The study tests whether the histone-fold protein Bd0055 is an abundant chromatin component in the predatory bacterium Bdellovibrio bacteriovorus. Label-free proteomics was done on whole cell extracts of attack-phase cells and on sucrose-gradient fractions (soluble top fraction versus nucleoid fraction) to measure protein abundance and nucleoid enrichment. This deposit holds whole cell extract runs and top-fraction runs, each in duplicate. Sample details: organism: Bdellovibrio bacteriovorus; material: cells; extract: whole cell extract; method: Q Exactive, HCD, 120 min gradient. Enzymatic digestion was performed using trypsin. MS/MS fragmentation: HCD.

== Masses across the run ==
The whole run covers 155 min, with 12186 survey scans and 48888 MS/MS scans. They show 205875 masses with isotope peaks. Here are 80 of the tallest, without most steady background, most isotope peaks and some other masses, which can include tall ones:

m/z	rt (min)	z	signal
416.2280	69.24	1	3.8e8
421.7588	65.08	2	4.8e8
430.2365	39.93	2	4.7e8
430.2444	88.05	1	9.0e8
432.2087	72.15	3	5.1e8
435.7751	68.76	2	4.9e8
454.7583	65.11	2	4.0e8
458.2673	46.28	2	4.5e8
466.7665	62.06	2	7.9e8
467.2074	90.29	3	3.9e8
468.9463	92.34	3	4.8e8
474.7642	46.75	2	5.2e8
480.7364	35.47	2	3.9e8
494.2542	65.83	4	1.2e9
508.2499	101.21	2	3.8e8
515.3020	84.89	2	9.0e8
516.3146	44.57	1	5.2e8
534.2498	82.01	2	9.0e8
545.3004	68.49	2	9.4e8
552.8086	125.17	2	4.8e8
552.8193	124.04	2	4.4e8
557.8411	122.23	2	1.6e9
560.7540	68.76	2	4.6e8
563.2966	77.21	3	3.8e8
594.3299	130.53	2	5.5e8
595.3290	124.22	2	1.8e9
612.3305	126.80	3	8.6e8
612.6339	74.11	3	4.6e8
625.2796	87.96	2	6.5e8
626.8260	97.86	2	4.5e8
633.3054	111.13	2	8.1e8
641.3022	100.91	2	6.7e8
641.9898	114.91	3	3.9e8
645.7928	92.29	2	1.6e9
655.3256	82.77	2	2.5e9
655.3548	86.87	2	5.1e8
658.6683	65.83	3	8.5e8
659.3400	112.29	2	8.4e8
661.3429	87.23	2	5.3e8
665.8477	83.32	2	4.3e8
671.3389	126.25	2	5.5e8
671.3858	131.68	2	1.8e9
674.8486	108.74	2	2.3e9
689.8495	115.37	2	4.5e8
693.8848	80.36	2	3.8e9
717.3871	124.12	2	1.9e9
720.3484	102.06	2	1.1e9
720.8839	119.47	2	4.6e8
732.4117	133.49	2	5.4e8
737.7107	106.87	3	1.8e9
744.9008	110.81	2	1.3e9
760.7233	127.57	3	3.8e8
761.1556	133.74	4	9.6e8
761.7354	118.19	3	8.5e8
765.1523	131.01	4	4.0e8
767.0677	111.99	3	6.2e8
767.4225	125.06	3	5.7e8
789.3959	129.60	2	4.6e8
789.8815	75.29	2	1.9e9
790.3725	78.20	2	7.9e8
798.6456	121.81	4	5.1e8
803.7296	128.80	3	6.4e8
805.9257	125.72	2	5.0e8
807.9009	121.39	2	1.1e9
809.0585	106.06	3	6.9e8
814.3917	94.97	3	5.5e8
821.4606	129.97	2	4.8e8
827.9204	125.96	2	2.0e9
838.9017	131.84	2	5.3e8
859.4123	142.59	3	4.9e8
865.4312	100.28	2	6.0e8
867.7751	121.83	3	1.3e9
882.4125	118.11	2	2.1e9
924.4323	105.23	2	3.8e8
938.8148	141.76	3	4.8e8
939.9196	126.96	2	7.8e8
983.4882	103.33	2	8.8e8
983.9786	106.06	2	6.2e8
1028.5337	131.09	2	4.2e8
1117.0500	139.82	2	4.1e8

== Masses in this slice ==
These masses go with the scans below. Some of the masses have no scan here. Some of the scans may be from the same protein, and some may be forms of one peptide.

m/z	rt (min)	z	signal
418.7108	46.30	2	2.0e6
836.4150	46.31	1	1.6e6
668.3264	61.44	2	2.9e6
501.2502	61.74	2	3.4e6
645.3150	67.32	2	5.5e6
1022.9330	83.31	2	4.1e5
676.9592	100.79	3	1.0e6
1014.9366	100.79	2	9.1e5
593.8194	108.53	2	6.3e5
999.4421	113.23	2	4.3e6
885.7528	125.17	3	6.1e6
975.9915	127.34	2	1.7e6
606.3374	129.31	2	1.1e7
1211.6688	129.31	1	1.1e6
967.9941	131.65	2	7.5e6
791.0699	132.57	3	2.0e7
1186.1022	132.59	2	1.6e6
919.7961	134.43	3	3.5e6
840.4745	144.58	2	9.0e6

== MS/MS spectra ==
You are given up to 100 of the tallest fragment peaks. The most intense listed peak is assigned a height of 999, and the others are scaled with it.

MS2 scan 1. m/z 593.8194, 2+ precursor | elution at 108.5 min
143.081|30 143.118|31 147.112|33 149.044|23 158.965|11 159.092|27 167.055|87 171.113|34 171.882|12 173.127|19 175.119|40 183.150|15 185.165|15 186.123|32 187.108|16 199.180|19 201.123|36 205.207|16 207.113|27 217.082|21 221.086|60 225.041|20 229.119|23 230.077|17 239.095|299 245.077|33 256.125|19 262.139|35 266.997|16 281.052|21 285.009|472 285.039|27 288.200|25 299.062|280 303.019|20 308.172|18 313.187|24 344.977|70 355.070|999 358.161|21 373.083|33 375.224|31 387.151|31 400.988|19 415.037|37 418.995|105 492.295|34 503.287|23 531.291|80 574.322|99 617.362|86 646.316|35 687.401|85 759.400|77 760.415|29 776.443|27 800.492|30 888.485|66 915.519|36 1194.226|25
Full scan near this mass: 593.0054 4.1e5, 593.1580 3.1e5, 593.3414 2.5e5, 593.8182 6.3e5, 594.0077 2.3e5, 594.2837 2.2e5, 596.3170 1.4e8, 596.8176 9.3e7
ID: AAEDLLAQIDK
How sure: 90%
Matched peaks:
y5	574.322
y6	687.401
y8	915.519
y2	262.139
y1	147.112
y3	375.224
b4	387.151
y7	800.492
b2	143.081
y4	503.287

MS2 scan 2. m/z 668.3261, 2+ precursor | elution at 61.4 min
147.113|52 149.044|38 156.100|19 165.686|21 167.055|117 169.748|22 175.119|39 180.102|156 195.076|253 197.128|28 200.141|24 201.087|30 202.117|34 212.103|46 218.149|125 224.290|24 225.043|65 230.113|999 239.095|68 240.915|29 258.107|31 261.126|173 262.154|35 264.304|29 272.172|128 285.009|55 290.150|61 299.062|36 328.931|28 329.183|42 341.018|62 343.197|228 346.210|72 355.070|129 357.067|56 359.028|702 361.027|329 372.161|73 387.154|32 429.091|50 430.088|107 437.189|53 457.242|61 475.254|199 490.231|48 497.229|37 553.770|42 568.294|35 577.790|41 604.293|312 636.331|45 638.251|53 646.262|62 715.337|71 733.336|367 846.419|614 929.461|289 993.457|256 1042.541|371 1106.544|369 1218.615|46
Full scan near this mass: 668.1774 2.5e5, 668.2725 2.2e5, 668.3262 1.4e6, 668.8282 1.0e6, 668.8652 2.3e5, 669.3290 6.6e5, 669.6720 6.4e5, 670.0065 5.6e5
ID: TQLM(+15.99)LEEEQAK
How sure: 99%
Matched peaks:
b2	230.113
y7	846.419
y9-CH4SO	1042.541
y9	1106.544
y6	733.336
y5	604.293
y8-CH4SO	929.461
y8	993.457
b3	343.197
y4	475.254
internal LM(+15.99)	261.126
y2	218.149
y3	346.210
b6-NH3	715.337
y4-H2O	457.242
y1	147.113
b4	490.231
b2-H2O	212.103
parent-CH4SO 2+	636.331
y3-NH3	329.183
y9 2+	553.770
y8 2+	497.229
a2	202.117
internal EEQ	387.154
internal EQ	258.107
y2-H2O	200.141

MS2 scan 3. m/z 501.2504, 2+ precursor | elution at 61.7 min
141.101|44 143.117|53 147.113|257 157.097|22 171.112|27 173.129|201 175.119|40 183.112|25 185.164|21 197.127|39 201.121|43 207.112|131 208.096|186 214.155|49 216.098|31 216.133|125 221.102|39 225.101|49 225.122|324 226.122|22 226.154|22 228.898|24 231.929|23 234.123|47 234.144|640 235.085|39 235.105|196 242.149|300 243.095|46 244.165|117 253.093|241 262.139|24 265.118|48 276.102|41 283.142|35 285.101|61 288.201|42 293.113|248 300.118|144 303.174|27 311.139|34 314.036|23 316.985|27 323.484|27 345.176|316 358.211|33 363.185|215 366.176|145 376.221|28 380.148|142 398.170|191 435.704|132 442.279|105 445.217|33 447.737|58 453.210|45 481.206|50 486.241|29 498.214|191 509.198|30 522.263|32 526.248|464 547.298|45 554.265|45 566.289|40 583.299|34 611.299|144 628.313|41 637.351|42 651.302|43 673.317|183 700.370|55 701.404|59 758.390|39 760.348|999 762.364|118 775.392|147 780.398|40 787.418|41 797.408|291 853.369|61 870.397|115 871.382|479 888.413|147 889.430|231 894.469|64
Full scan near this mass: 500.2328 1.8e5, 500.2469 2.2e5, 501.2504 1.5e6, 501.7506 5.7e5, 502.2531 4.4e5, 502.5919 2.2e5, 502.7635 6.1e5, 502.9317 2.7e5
ID: LQSFYESK
How sure: 99%
Matched peaks:
y6	760.348
y2	234.144
y7-NH3	871.382
y4	526.248
b2-NH3	225.122
y3-H2O	345.176
b2	242.149
y1	147.113
internal YE	293.113
y3	363.185
internal SF	235.105
internal SFY	398.170
y5	673.317
y7	888.413
y7-H2O 2+	435.704
internal SF-CO	207.112
y2-H2O	216.133
y7-H2O	870.397
a2	214.155
internal YE-CO	265.118
internal FY-CO	283.142
internal FY	311.139
internal QS	216.098

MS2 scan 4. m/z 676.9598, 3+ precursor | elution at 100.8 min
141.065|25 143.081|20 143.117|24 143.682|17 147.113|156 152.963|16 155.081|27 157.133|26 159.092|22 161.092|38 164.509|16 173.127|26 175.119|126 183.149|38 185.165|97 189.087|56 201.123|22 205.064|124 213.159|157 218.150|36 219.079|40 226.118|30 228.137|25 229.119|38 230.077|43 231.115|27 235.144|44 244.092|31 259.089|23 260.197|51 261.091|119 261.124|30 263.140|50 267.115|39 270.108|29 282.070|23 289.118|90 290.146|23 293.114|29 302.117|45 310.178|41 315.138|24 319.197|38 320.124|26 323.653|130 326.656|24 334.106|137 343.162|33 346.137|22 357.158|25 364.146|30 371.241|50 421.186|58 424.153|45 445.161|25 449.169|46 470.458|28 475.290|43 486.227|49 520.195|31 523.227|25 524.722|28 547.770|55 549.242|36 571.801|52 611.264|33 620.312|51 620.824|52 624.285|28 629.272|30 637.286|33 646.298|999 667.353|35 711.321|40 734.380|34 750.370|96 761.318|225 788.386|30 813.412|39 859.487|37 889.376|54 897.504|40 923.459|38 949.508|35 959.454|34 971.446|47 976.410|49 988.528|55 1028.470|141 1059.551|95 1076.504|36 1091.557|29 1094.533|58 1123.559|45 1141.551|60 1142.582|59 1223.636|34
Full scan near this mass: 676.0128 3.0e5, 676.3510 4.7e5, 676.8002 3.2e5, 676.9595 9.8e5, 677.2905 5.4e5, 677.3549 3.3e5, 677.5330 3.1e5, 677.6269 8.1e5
ID: TSMEYVLDNSQDPQMDR
How sure: 99%
Matched peaks:
y5	646.298
y6	761.318
y5 2+	323.653
y1	175.119
y3	421.186
b2	189.087
y7	889.376
y8	976.410
b4	449.169
internal MEY	424.153
b3-H2O	302.117
a2	161.092
y4	549.242
internal LDN	343.162
y5-NH3	629.272
b3	320.124
internal PQM	357.158
y5-NH3 2+	315.138
y2	290.146

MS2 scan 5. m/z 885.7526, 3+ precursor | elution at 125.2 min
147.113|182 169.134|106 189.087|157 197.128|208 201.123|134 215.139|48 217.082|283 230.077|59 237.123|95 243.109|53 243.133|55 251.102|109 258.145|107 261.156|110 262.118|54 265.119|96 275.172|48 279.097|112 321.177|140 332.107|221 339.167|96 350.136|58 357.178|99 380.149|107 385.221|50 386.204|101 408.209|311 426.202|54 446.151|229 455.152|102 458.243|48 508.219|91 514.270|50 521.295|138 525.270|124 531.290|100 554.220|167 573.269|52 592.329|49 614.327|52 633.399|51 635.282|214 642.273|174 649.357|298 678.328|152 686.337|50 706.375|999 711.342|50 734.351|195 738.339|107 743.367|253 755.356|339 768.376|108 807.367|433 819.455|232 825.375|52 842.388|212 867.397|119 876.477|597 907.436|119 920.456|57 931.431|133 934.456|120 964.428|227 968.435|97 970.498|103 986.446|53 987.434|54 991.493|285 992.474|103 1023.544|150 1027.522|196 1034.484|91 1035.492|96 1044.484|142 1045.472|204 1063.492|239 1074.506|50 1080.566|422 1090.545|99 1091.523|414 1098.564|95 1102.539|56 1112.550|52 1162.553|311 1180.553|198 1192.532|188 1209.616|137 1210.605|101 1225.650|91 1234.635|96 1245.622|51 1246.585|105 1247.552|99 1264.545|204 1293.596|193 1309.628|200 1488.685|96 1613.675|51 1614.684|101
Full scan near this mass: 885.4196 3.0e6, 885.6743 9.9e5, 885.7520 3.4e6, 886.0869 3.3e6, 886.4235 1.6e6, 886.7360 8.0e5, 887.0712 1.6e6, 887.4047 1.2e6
ID: SENDPVLSPTASFFAGNIEM(+15.99)QQQK at M+1
How sure: 99%
Matched peaks:
y6	807.367
y9	1091.523
b7	755.356
y10	1162.553
b2	217.082
y6-CH4SO	743.367
b4	446.151
b8	842.388
y11	1309.628
b12-H2O	1180.553
y9-CH4SO	1027.522
y1	147.113
b6	642.273
a2	189.087
y5	678.328
b7-NH3	738.339
y2-NH3	258.145
y8-CH4SO	970.498
y3-NH3	386.204
y4	531.290
internal NIE	357.178
y8 isotope	1035.492
internal NIE-H2O	339.167
y8	1034.484
y7	920.456
internal NDPV	426.202
internal AGN	243.109
y10-NH3 2+	573.269
b8-NH3	825.375
y5-CH4SO	614.327
y11-CH4SO	1245.622
y4-NH3	514.270
y3-H2O	385.221
y2	275.172

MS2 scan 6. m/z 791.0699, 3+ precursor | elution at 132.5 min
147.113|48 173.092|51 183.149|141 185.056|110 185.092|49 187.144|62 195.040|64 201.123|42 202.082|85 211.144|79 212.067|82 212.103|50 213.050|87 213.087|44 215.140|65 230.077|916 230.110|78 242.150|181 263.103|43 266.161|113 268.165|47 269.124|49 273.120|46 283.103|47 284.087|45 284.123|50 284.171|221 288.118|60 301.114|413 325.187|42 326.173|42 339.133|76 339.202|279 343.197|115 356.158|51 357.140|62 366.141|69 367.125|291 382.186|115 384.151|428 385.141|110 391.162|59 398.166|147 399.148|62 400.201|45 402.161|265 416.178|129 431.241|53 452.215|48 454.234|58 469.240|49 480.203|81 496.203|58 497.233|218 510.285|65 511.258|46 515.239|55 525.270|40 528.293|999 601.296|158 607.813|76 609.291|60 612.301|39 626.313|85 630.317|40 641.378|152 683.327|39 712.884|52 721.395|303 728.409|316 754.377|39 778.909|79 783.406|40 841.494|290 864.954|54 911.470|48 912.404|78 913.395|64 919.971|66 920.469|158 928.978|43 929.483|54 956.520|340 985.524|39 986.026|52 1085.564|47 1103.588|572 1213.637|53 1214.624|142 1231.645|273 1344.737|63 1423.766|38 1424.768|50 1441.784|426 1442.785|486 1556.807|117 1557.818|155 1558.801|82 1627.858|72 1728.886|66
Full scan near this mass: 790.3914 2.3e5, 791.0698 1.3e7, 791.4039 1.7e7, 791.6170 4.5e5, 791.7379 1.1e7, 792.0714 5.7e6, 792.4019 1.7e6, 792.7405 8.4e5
ID: DNATLQTADPLQFDLSLPFHK
How sure: 99%
Matched peaks:
y4	528.293
b2	230.077
y9	1103.588
y12 isotope	1442.785
b4-H2O	384.151
y12	1441.784
b3	301.114
y8	956.520
y6	728.409
y12 2+	721.395
y7	841.494
internal PLQ	339.202
y10	1231.645
b4	402.161
y2	284.171
b5-H2O	497.233
internal LQ	242.150
y16-NH3 2+	920.469
internal PLQFD	601.296
y13 isotope	1557.818
y5	641.378
y10-NH3	1214.624
internal PL-CO	183.149
internal QTAD	416.178
y13	1556.807
internal PFH	382.186
internal TLQ	343.197
y2-H2O	266.161
b2-NH3	213.050
a2	202.082
b2-H2O	212.067
internal PL	211.144
y13 2+	778.909
b9-H2O	912.404
y10-NH3 2+	607.813
y14	1627.858
y15	1728.886
y16-H2O 2+	919.971
internal TL	215.140
y4-H2O	510.285
b9-NH3	913.395
y11	1344.737
internal TL-CO	187.144
internal TAD	288.118
internal QFD	391.162
y15 2+	864.954
y16 2+ isotope	929.483
y10-H2O	1213.637
y3	431.241
y12-NH3 2+	712.884
y17 2+ isotope	986.026
internal AT	173.092
y12-NH3	1424.768
internal ADP	284.123
internal DP-CO	185.092
y1	147.113
b3-H2O	283.103
a3	273.120
b3-NH3	284.087
internal DP	213.087
y16 2+	928.978
internal FD	263.103
internal DPL	326.173
internal TLQ-H2O	325.187
internal LS	201.123
y17 2+	985.524
y12-H2O	1423.766

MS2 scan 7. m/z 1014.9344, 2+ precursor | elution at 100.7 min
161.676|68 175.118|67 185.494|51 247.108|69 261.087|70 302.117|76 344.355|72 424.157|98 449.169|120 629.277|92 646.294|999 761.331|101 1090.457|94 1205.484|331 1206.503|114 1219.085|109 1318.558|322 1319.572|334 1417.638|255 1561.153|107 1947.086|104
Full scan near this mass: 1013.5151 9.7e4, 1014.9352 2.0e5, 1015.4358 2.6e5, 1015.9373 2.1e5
The same neutral mass as scan 4, in a different charge state and at about the same time. Recurring here: that scan's b4, y1, y5 and y6.
ID: TSMEYVLDNSQDPQMDR
How sure: 99%
Matched peaks:
y5	646.294
y11 isotope	1319.572
y10	1205.484
y11	1318.558
y12	1417.638
b4	449.169
y6	761.331
y9	1090.457
y5-NH3	629.277
b3-H2O	302.117
y1	175.118

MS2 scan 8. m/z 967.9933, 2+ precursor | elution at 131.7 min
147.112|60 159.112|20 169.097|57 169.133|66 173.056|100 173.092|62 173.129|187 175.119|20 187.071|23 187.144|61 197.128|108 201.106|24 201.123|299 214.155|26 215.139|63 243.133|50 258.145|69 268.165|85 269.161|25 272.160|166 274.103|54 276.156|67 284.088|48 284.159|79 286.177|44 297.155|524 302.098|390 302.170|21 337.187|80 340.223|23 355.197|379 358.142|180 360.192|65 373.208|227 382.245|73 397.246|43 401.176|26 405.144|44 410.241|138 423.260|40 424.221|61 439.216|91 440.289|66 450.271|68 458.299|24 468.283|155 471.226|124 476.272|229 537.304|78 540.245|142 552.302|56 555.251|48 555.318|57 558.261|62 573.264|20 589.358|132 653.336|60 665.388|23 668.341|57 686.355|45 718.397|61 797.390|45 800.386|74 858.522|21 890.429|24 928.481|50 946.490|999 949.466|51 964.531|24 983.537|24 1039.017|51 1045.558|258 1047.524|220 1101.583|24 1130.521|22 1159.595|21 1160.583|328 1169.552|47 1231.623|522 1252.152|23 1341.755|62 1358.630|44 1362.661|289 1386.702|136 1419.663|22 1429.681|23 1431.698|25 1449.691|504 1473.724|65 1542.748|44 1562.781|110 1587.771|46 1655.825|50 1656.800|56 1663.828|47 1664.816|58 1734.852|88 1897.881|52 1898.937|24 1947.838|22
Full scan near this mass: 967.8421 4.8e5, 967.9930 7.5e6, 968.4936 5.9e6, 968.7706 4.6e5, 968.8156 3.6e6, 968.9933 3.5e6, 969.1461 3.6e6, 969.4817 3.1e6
ID: SLATLSMADVPMELSLEK
How sure: 99%
Matched peaks:
y8	946.490
y11	1231.623
y13	1449.691
b4-H2O	355.197
y10	1160.583
b2	201.123
y12	1362.661
y9	1045.558
y4	476.272
b4	373.208
a2	173.129
internal PME	358.142
b3	272.160
b5-H2O	468.283
y5	589.358
internal PMEL	471.226
y14	1562.781
internal VP	197.128
y16	1734.852
internal LAT-H2O	268.165
internal TLS-H2O	284.159
y2-H2O	258.145
y2	276.156
internal VP-CO	169.133
internal TL	215.139
internal PMELS	558.261
internal AT	173.092
y6	718.397
internal TL-CO	187.144
y1	147.112
b6-H2O	555.318
internal EL	243.133
y8-H2O	928.481
y15	1663.828
b7-H2O	686.355
internal LAT	286.177
internal SMAD	405.144
y13-H2O	1431.698
b9	890.429
internal AD	187.071
internal TLS	302.170

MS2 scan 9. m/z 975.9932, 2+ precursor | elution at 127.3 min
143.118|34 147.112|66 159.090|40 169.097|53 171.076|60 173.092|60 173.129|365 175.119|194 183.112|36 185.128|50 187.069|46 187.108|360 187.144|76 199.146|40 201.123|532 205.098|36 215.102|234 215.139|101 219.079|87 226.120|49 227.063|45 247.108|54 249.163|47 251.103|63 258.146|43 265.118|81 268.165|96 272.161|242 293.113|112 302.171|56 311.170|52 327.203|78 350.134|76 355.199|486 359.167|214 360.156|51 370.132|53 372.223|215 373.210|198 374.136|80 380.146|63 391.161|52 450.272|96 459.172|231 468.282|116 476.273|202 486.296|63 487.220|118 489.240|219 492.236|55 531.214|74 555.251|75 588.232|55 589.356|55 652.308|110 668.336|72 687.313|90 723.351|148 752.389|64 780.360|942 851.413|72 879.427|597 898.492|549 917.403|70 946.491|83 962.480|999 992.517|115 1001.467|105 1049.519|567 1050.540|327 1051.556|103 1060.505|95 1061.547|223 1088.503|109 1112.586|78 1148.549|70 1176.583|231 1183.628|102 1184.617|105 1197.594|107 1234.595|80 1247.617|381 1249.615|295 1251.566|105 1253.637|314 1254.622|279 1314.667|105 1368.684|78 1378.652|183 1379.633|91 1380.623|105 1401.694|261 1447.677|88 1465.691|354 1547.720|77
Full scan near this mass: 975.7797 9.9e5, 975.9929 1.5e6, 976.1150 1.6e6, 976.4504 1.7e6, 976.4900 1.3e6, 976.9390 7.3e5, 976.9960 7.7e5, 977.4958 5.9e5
Against scan 8, this peptide measures about 16.00 Da heavier. The peaks in common include that scan's b2, b3, b4, y1, y4 and y5. Shifted by that mass: that scan's y8 to 962.480, y9 to 1061.547, y10 to 1176.583, y11 to 1247.617, y12 to 1378.652.
ID: SLATLSMADVPM(+15.99)ELSLEK
How sure: 99%
Matched peaks:
y8	962.480
y8-CH4SO	898.492
b2	201.123
b4-H2O	355.199
y11	1247.617
a2	173.129
y13	1465.691
y13-CH4SO	1401.694
b3	272.161
y10	1176.583
y9	1061.547
y4	476.273
b4	373.210
y12	1378.652
internal PM(+15.99)EL	487.220
b5-H2O	468.282
y12-CH4SO	1314.667
y13-H2O	1447.677
internal PM(+15.99)E	374.136
y10-CH4SO	1112.586
y1	147.112
b5	486.296
internal TLS	302.171
y5	589.356
y2-H2O	258.146
b2-H2O	183.112

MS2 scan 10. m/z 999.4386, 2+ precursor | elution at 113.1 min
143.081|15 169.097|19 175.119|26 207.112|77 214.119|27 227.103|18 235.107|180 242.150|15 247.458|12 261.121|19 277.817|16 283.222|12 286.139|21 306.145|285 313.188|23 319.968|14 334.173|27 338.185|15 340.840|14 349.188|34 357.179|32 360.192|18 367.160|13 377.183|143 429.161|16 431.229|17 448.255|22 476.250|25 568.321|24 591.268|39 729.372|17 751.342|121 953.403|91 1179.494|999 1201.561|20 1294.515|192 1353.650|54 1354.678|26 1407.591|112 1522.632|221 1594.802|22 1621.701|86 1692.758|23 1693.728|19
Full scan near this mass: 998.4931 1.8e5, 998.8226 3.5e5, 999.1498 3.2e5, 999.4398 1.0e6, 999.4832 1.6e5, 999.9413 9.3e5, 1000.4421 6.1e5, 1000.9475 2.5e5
ID: YAAAVDLDPESDSYYYR
How sure: 99%
Matched peaks:
y9	1179.494
b3	306.145
y12	1522.632
y10	1294.515
b2	235.107
b4	377.183
y5	751.342
y7	953.403
y13	1621.701
a2	207.112
a4	349.188
internal AAVD	357.179
internal AAA	214.119
y1	175.119
b5	476.250
internal AAAV	313.188
a5	448.255
internal AVD	286.139
internal PE	227.103
internal DPES	429.161
internal AA	143.081
y2	338.185
internal AAV	242.150

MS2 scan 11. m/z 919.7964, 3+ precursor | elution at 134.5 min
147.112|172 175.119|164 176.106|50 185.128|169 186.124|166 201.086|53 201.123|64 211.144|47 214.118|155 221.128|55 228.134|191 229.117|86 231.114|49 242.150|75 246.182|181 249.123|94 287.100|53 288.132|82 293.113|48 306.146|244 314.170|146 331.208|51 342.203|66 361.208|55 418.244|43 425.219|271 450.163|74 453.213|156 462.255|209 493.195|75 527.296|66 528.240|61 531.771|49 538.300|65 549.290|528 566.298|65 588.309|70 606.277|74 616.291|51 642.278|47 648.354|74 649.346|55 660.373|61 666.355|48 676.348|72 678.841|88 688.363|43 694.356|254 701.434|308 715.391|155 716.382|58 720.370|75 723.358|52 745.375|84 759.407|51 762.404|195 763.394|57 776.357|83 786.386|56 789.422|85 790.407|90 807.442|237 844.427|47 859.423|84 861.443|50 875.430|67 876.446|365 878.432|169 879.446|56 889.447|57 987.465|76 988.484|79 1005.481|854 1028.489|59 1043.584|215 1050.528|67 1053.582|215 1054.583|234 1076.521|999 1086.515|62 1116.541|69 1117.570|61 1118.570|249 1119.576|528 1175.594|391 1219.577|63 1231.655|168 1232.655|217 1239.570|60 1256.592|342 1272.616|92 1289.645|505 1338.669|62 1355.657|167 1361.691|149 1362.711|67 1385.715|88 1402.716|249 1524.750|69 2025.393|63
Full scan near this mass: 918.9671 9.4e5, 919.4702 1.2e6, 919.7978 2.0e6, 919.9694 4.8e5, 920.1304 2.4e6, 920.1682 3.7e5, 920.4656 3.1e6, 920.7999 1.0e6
ID: FTGFIGAIYDGNVLNVAENNVSTDVK
How sure: 99%
Matched peaks:
y10	1076.521
y9	1005.481
y5	549.290
y12	1289.645
y11	1175.594
y8	876.446
b12	1256.592
a4	425.219
b7	694.356
y13	1402.716
b3	306.146
b8	807.442
y4	462.255
y7	762.404
internal LN	228.134
y2	246.182
y1	147.112
b13	1355.657
internal NV-CO	186.124
b4	453.213
internal NV	214.118
b2	249.123
y12-NH3	1272.616
b8-H2O	789.422
y8-NH3	859.423
y7-NH3	745.375
b3-H2O	288.132
y9-H2O	987.465
internal IGA	242.150
internal YDGN	450.163
y6	648.354
b7-H2O	676.348
y11 2+	588.309
b5	566.298
a5	538.300
b12-NH3	1239.570
y3	361.208
a2	221.128
internal AE	201.086
internal DGN	287.100
b2-H2O	231.114
Probable second peptide in the scan: LAEYEIISEDIADLSR, 2+, precursor 918.97. Ions: y1 175.119, b2 185.128, b3 314.170, b5 606.277, y10 1118.570, y11 1231.655

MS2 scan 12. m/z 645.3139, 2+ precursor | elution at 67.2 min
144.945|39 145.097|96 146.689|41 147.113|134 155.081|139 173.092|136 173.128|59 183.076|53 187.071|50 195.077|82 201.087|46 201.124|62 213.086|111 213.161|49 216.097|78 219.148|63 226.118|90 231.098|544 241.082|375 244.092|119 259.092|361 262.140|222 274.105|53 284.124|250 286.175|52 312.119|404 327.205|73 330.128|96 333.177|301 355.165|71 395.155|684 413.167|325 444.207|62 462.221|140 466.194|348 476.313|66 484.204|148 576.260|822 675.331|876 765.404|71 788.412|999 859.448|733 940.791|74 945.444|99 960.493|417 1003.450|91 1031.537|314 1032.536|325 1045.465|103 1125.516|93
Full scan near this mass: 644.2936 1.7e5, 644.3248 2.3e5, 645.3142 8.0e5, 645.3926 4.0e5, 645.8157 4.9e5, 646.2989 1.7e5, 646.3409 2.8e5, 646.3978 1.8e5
ID: EEATALVNEADK
How sure: 99%
Matched peaks:
y7	788.412
y6	675.331
y5	576.260
y8	859.448
a2	231.098
y9	960.493
b3-H2O	312.119
b2-H2O	241.082
b2	259.092
b4-H2O	413.167
y10 isotope	1032.536
y10	1031.537
y3	333.177
y2	262.140
b5-H2O	484.204
y4	462.221
internal AT-H2O	155.081
internal AT	173.092
y1	147.113
internal NE	244.092
internal AT-CO	145.097
b3	330.128
b11-H2O	1125.516
internal NE-CO	216.097
y4-H2O	444.207
internal EA-H2O	183.076
internal TAL	286.175
internal AD	187.071
internal LV	213.161
internal EA	201.087

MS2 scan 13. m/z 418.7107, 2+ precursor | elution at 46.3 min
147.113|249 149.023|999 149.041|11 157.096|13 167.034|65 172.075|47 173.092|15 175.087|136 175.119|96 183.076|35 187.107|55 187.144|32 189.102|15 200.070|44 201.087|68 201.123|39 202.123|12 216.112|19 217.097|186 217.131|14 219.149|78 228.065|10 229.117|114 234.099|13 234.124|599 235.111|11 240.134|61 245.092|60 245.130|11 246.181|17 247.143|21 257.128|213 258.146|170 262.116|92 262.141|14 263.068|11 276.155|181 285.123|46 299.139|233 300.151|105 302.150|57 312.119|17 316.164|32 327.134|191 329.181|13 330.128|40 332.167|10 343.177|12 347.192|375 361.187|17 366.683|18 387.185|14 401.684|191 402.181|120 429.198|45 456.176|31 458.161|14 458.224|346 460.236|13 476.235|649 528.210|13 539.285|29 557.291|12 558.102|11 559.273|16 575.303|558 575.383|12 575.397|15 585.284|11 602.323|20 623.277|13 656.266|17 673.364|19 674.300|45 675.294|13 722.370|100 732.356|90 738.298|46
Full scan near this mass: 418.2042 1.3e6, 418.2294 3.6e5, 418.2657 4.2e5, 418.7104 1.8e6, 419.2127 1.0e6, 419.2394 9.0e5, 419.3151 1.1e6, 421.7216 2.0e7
ID: NFVEAEK
How sure: 99%
Matched peaks:
y4	476.235
a2	234.124
y5	575.303
y3	347.192
y4-H2O	458.224
y1	147.113
y2	276.155
y2-H2O	258.146
internal VE	229.117
y6	722.370
b2	262.116
internal FV-CO	219.149
internal EA	201.087
b2-NH3	245.092
internal VEAE	429.198
internal EAE	330.128
internal VE-CO	201.123
internal EA-H2O	183.076
internal FV	247.143
internal EAE-H2O	312.119
b3	361.187
internal EA-CO	173.092
y3-H2O	329.181
y5-H2O	557.291
b3-H2O	343.177

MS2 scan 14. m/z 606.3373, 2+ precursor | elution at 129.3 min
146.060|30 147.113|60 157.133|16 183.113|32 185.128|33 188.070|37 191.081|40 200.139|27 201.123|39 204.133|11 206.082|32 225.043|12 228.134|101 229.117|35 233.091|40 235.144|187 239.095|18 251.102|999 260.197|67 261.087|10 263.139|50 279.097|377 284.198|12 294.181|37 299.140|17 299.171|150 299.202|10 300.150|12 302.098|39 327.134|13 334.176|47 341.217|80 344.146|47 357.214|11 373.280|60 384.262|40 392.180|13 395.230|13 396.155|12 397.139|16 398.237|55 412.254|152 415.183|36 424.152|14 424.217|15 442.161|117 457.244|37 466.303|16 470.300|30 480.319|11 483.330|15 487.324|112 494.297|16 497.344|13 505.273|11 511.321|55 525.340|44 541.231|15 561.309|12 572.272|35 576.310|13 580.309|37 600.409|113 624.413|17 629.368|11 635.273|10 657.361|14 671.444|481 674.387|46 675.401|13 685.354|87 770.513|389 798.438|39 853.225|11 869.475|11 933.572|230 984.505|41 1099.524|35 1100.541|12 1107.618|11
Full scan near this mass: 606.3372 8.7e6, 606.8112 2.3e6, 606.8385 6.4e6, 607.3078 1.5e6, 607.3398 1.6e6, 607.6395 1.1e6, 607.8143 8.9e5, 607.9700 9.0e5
ID: DYYVALNLLK
How sure: 99%
Matched peaks:
a2	251.102
y6	671.444
y7	770.513
b2	279.097
y8	933.572
internal YV-CO	235.144
internal ALNL	412.254
internal ALN	299.171
b3	442.161
y5	600.409
y4	487.324
internal LN	228.134
internal LNL	341.217
y2	260.197
y1	147.113
y3	373.280
internal VALN	398.237
internal YV	263.139
internal YVA	334.176
internal AL	185.128
y4-NH3	470.300
internal LN-CO	200.139
internal YY-CO	299.140
internal AL-CO	157.133
b4	541.231
b3-H2O	424.152
internal YY	327.134
internal VAL	284.198
b2-H2O	261.087
Probable second peptide in the scan: LDDAIIDYFK, 2+, precursor 606.81. Ions: b2 229.117, y2 294.181, b3 344.146, b4 415.183, y3 457.244, y4 572.272, y5 685.354, y6 798.438, y7 869.475, y8 984.505, y9 1099.524

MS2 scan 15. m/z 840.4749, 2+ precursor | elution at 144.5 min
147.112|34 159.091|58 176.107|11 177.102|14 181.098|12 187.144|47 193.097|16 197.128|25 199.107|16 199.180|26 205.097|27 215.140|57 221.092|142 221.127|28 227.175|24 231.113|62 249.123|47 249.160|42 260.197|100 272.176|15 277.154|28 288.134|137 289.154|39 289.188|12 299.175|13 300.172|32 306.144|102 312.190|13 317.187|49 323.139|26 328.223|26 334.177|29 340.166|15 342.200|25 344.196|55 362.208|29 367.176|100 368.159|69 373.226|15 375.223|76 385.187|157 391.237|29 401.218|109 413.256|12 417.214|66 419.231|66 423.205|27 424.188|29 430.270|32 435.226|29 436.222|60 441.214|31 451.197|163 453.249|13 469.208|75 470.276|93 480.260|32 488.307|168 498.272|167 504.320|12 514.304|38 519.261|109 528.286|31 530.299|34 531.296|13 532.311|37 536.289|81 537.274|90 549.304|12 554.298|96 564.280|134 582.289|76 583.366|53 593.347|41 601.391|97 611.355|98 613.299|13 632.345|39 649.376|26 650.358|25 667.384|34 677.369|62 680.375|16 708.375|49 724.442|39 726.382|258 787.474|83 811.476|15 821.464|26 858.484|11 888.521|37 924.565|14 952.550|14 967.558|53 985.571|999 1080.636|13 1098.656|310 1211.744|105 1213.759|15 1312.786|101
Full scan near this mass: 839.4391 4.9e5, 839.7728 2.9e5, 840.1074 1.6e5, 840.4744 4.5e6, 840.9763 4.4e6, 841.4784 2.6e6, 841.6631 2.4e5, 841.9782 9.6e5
ID: YGFTLLPTWILDLK
How sure: 99%
Matched peaks:
y8	985.571
y9	1098.656
internal PTWILD	726.382
y4	488.307
internal LPTW	498.272
b4-H2O	451.197
internal PTW	385.187
b2	221.092
internal TW	288.134
b5-H2O	564.280
internal TWI	401.218
y10	1211.744
internal GFT	306.144
y11	1312.786
internal PTW-H2O	367.176
y2	260.197
internal PTWIL	611.355
y5	601.391
a5	554.298
y6	787.474
b5	582.289
y3	375.223
b4	469.208
b3	368.159
internal GFTL	419.231
b6-H2O	677.369
internal FT-H2O	231.113
immonium W	159.091
internal TL	215.140
internal FTL-H2O	344.196
y8-H2O	967.558
internal TL-CO	187.144
internal FT	249.123
internal TWIL	514.304
y7	888.521
y1	147.112
internal WI	300.172
a4	441.214
internal FTL	362.208
internal FT-CO	221.127
internal GF	205.097
internal TLL	328.223
internal LL-CO	199.180
internal TL-H2O	197.128
internal ILD	342.200
internal LL	227.175
internal PT	199.107
a2	193.097
internal WI-CO	272.176
a3	340.166
internal GF-CO	177.102
y9-H2O	1080.636
internal LPT	312.190
internal PT-H2O	181.098
internal WIL	413.256

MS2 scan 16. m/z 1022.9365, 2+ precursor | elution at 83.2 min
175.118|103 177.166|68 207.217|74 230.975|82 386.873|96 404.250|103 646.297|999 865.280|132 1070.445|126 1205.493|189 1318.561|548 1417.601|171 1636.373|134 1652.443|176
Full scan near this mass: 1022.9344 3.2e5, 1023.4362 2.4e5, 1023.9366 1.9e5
Compared with scan 7, the neutral mass is about 16.00 Da heavier. Recurring here: that scan's y1, y5, y10 and y11.
ID: TSM(+15.99)EYVLDNSQDPQMDR
How sure: 90%
Matched peaks:
y5	646.297
y11	1318.561
y10	1205.493
y1	175.118

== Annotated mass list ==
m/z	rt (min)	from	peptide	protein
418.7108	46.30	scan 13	NFVEAEK	Putative serine/threonine protein phosphatase (Q6MJX5)
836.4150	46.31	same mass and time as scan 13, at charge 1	NFVEAEK	Putative serine/threonine protein phosphatase (Q6MJX5)
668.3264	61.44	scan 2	TQLM(+15.99)LEEEQAK	Putative serine/threonine protein phosphatase (Q6MJX5)
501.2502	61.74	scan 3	LQSFYESK	Putative serine/threonine protein phosphatase (Q6MJX5)
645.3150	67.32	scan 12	EEATALVNEADK	Putative serine/threonine protein phosphatase (Q6MJX5)
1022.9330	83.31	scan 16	TSM(+15.99)EYVLDNSQDPQMDR	Putative serine/threonine protein phosphatase (Q6MJX5)
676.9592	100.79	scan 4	TSMEYVLDNSQDPQMDR	Putative serine/threonine protein phosphatase (Q6MJX5)
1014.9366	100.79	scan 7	TSMEYVLDNSQDPQMDR	Putative serine/threonine protein phosphatase (Q6MJX5)
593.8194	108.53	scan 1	AAEDLLAQIDK	Putative serine/threonine protein phosphatase (Q6MJX5)
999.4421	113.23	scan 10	YAAAVDLDPESDSYYYR	Putative serine/threonine protein phosphatase (Q6MJX5)
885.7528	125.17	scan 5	SENDPVLSPTASFFAGNIEM(+15.99)QQQK at M+1	Putative serine/threonine protein phosphatase (Q6MJX5)
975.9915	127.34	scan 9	SLATLSMADVPM(+15.99)ELSLEK	Putative serine/threonine protein phosphatase (Q6MJX5)
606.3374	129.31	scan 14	DYYVALNLLK	Putative serine/threonine protein phosphatase (Q6MJX5)
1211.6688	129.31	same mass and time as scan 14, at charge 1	DYYVALNLLK	Putative serine/threonine protein phosphatase (Q6MJX5)
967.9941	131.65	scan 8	SLATLSMADVPMELSLEK	Putative serine/threonine protein phosphatase (Q6MJX5)
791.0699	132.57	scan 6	DNATLQTADPLQFDLSLPFHK	Putative serine/threonine protein phosphatase (Q6MJX5)
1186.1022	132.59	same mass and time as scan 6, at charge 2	DNATLQTADPLQFDLSLPFHK	Putative serine/threonine protein phosphatase (Q6MJX5)
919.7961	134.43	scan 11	FTGFIGAIYDGNVLNVAENNVSTDVK	Putative serine/threonine protein phosphatase (Q6MJX5)
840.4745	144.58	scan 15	YGFTLLPTWILDLK	Putative serine/threonine protein phosphatase (Q6MJX5)

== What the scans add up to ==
- Scans 1, 2, 3, 4, 5, 6, 7, 8, 9, 10, 11, 12, 13, 14, 15 and 16: 13 peptides of Putative serine/threonine protein phosphatase (Bd2641, Q6MJX5). These scans cover residues 174-184, 206-217, 223-229, 231-247, 261-288, 304-327, 333-368, 374-399, 439-459 and 538-551 of its 668 residues.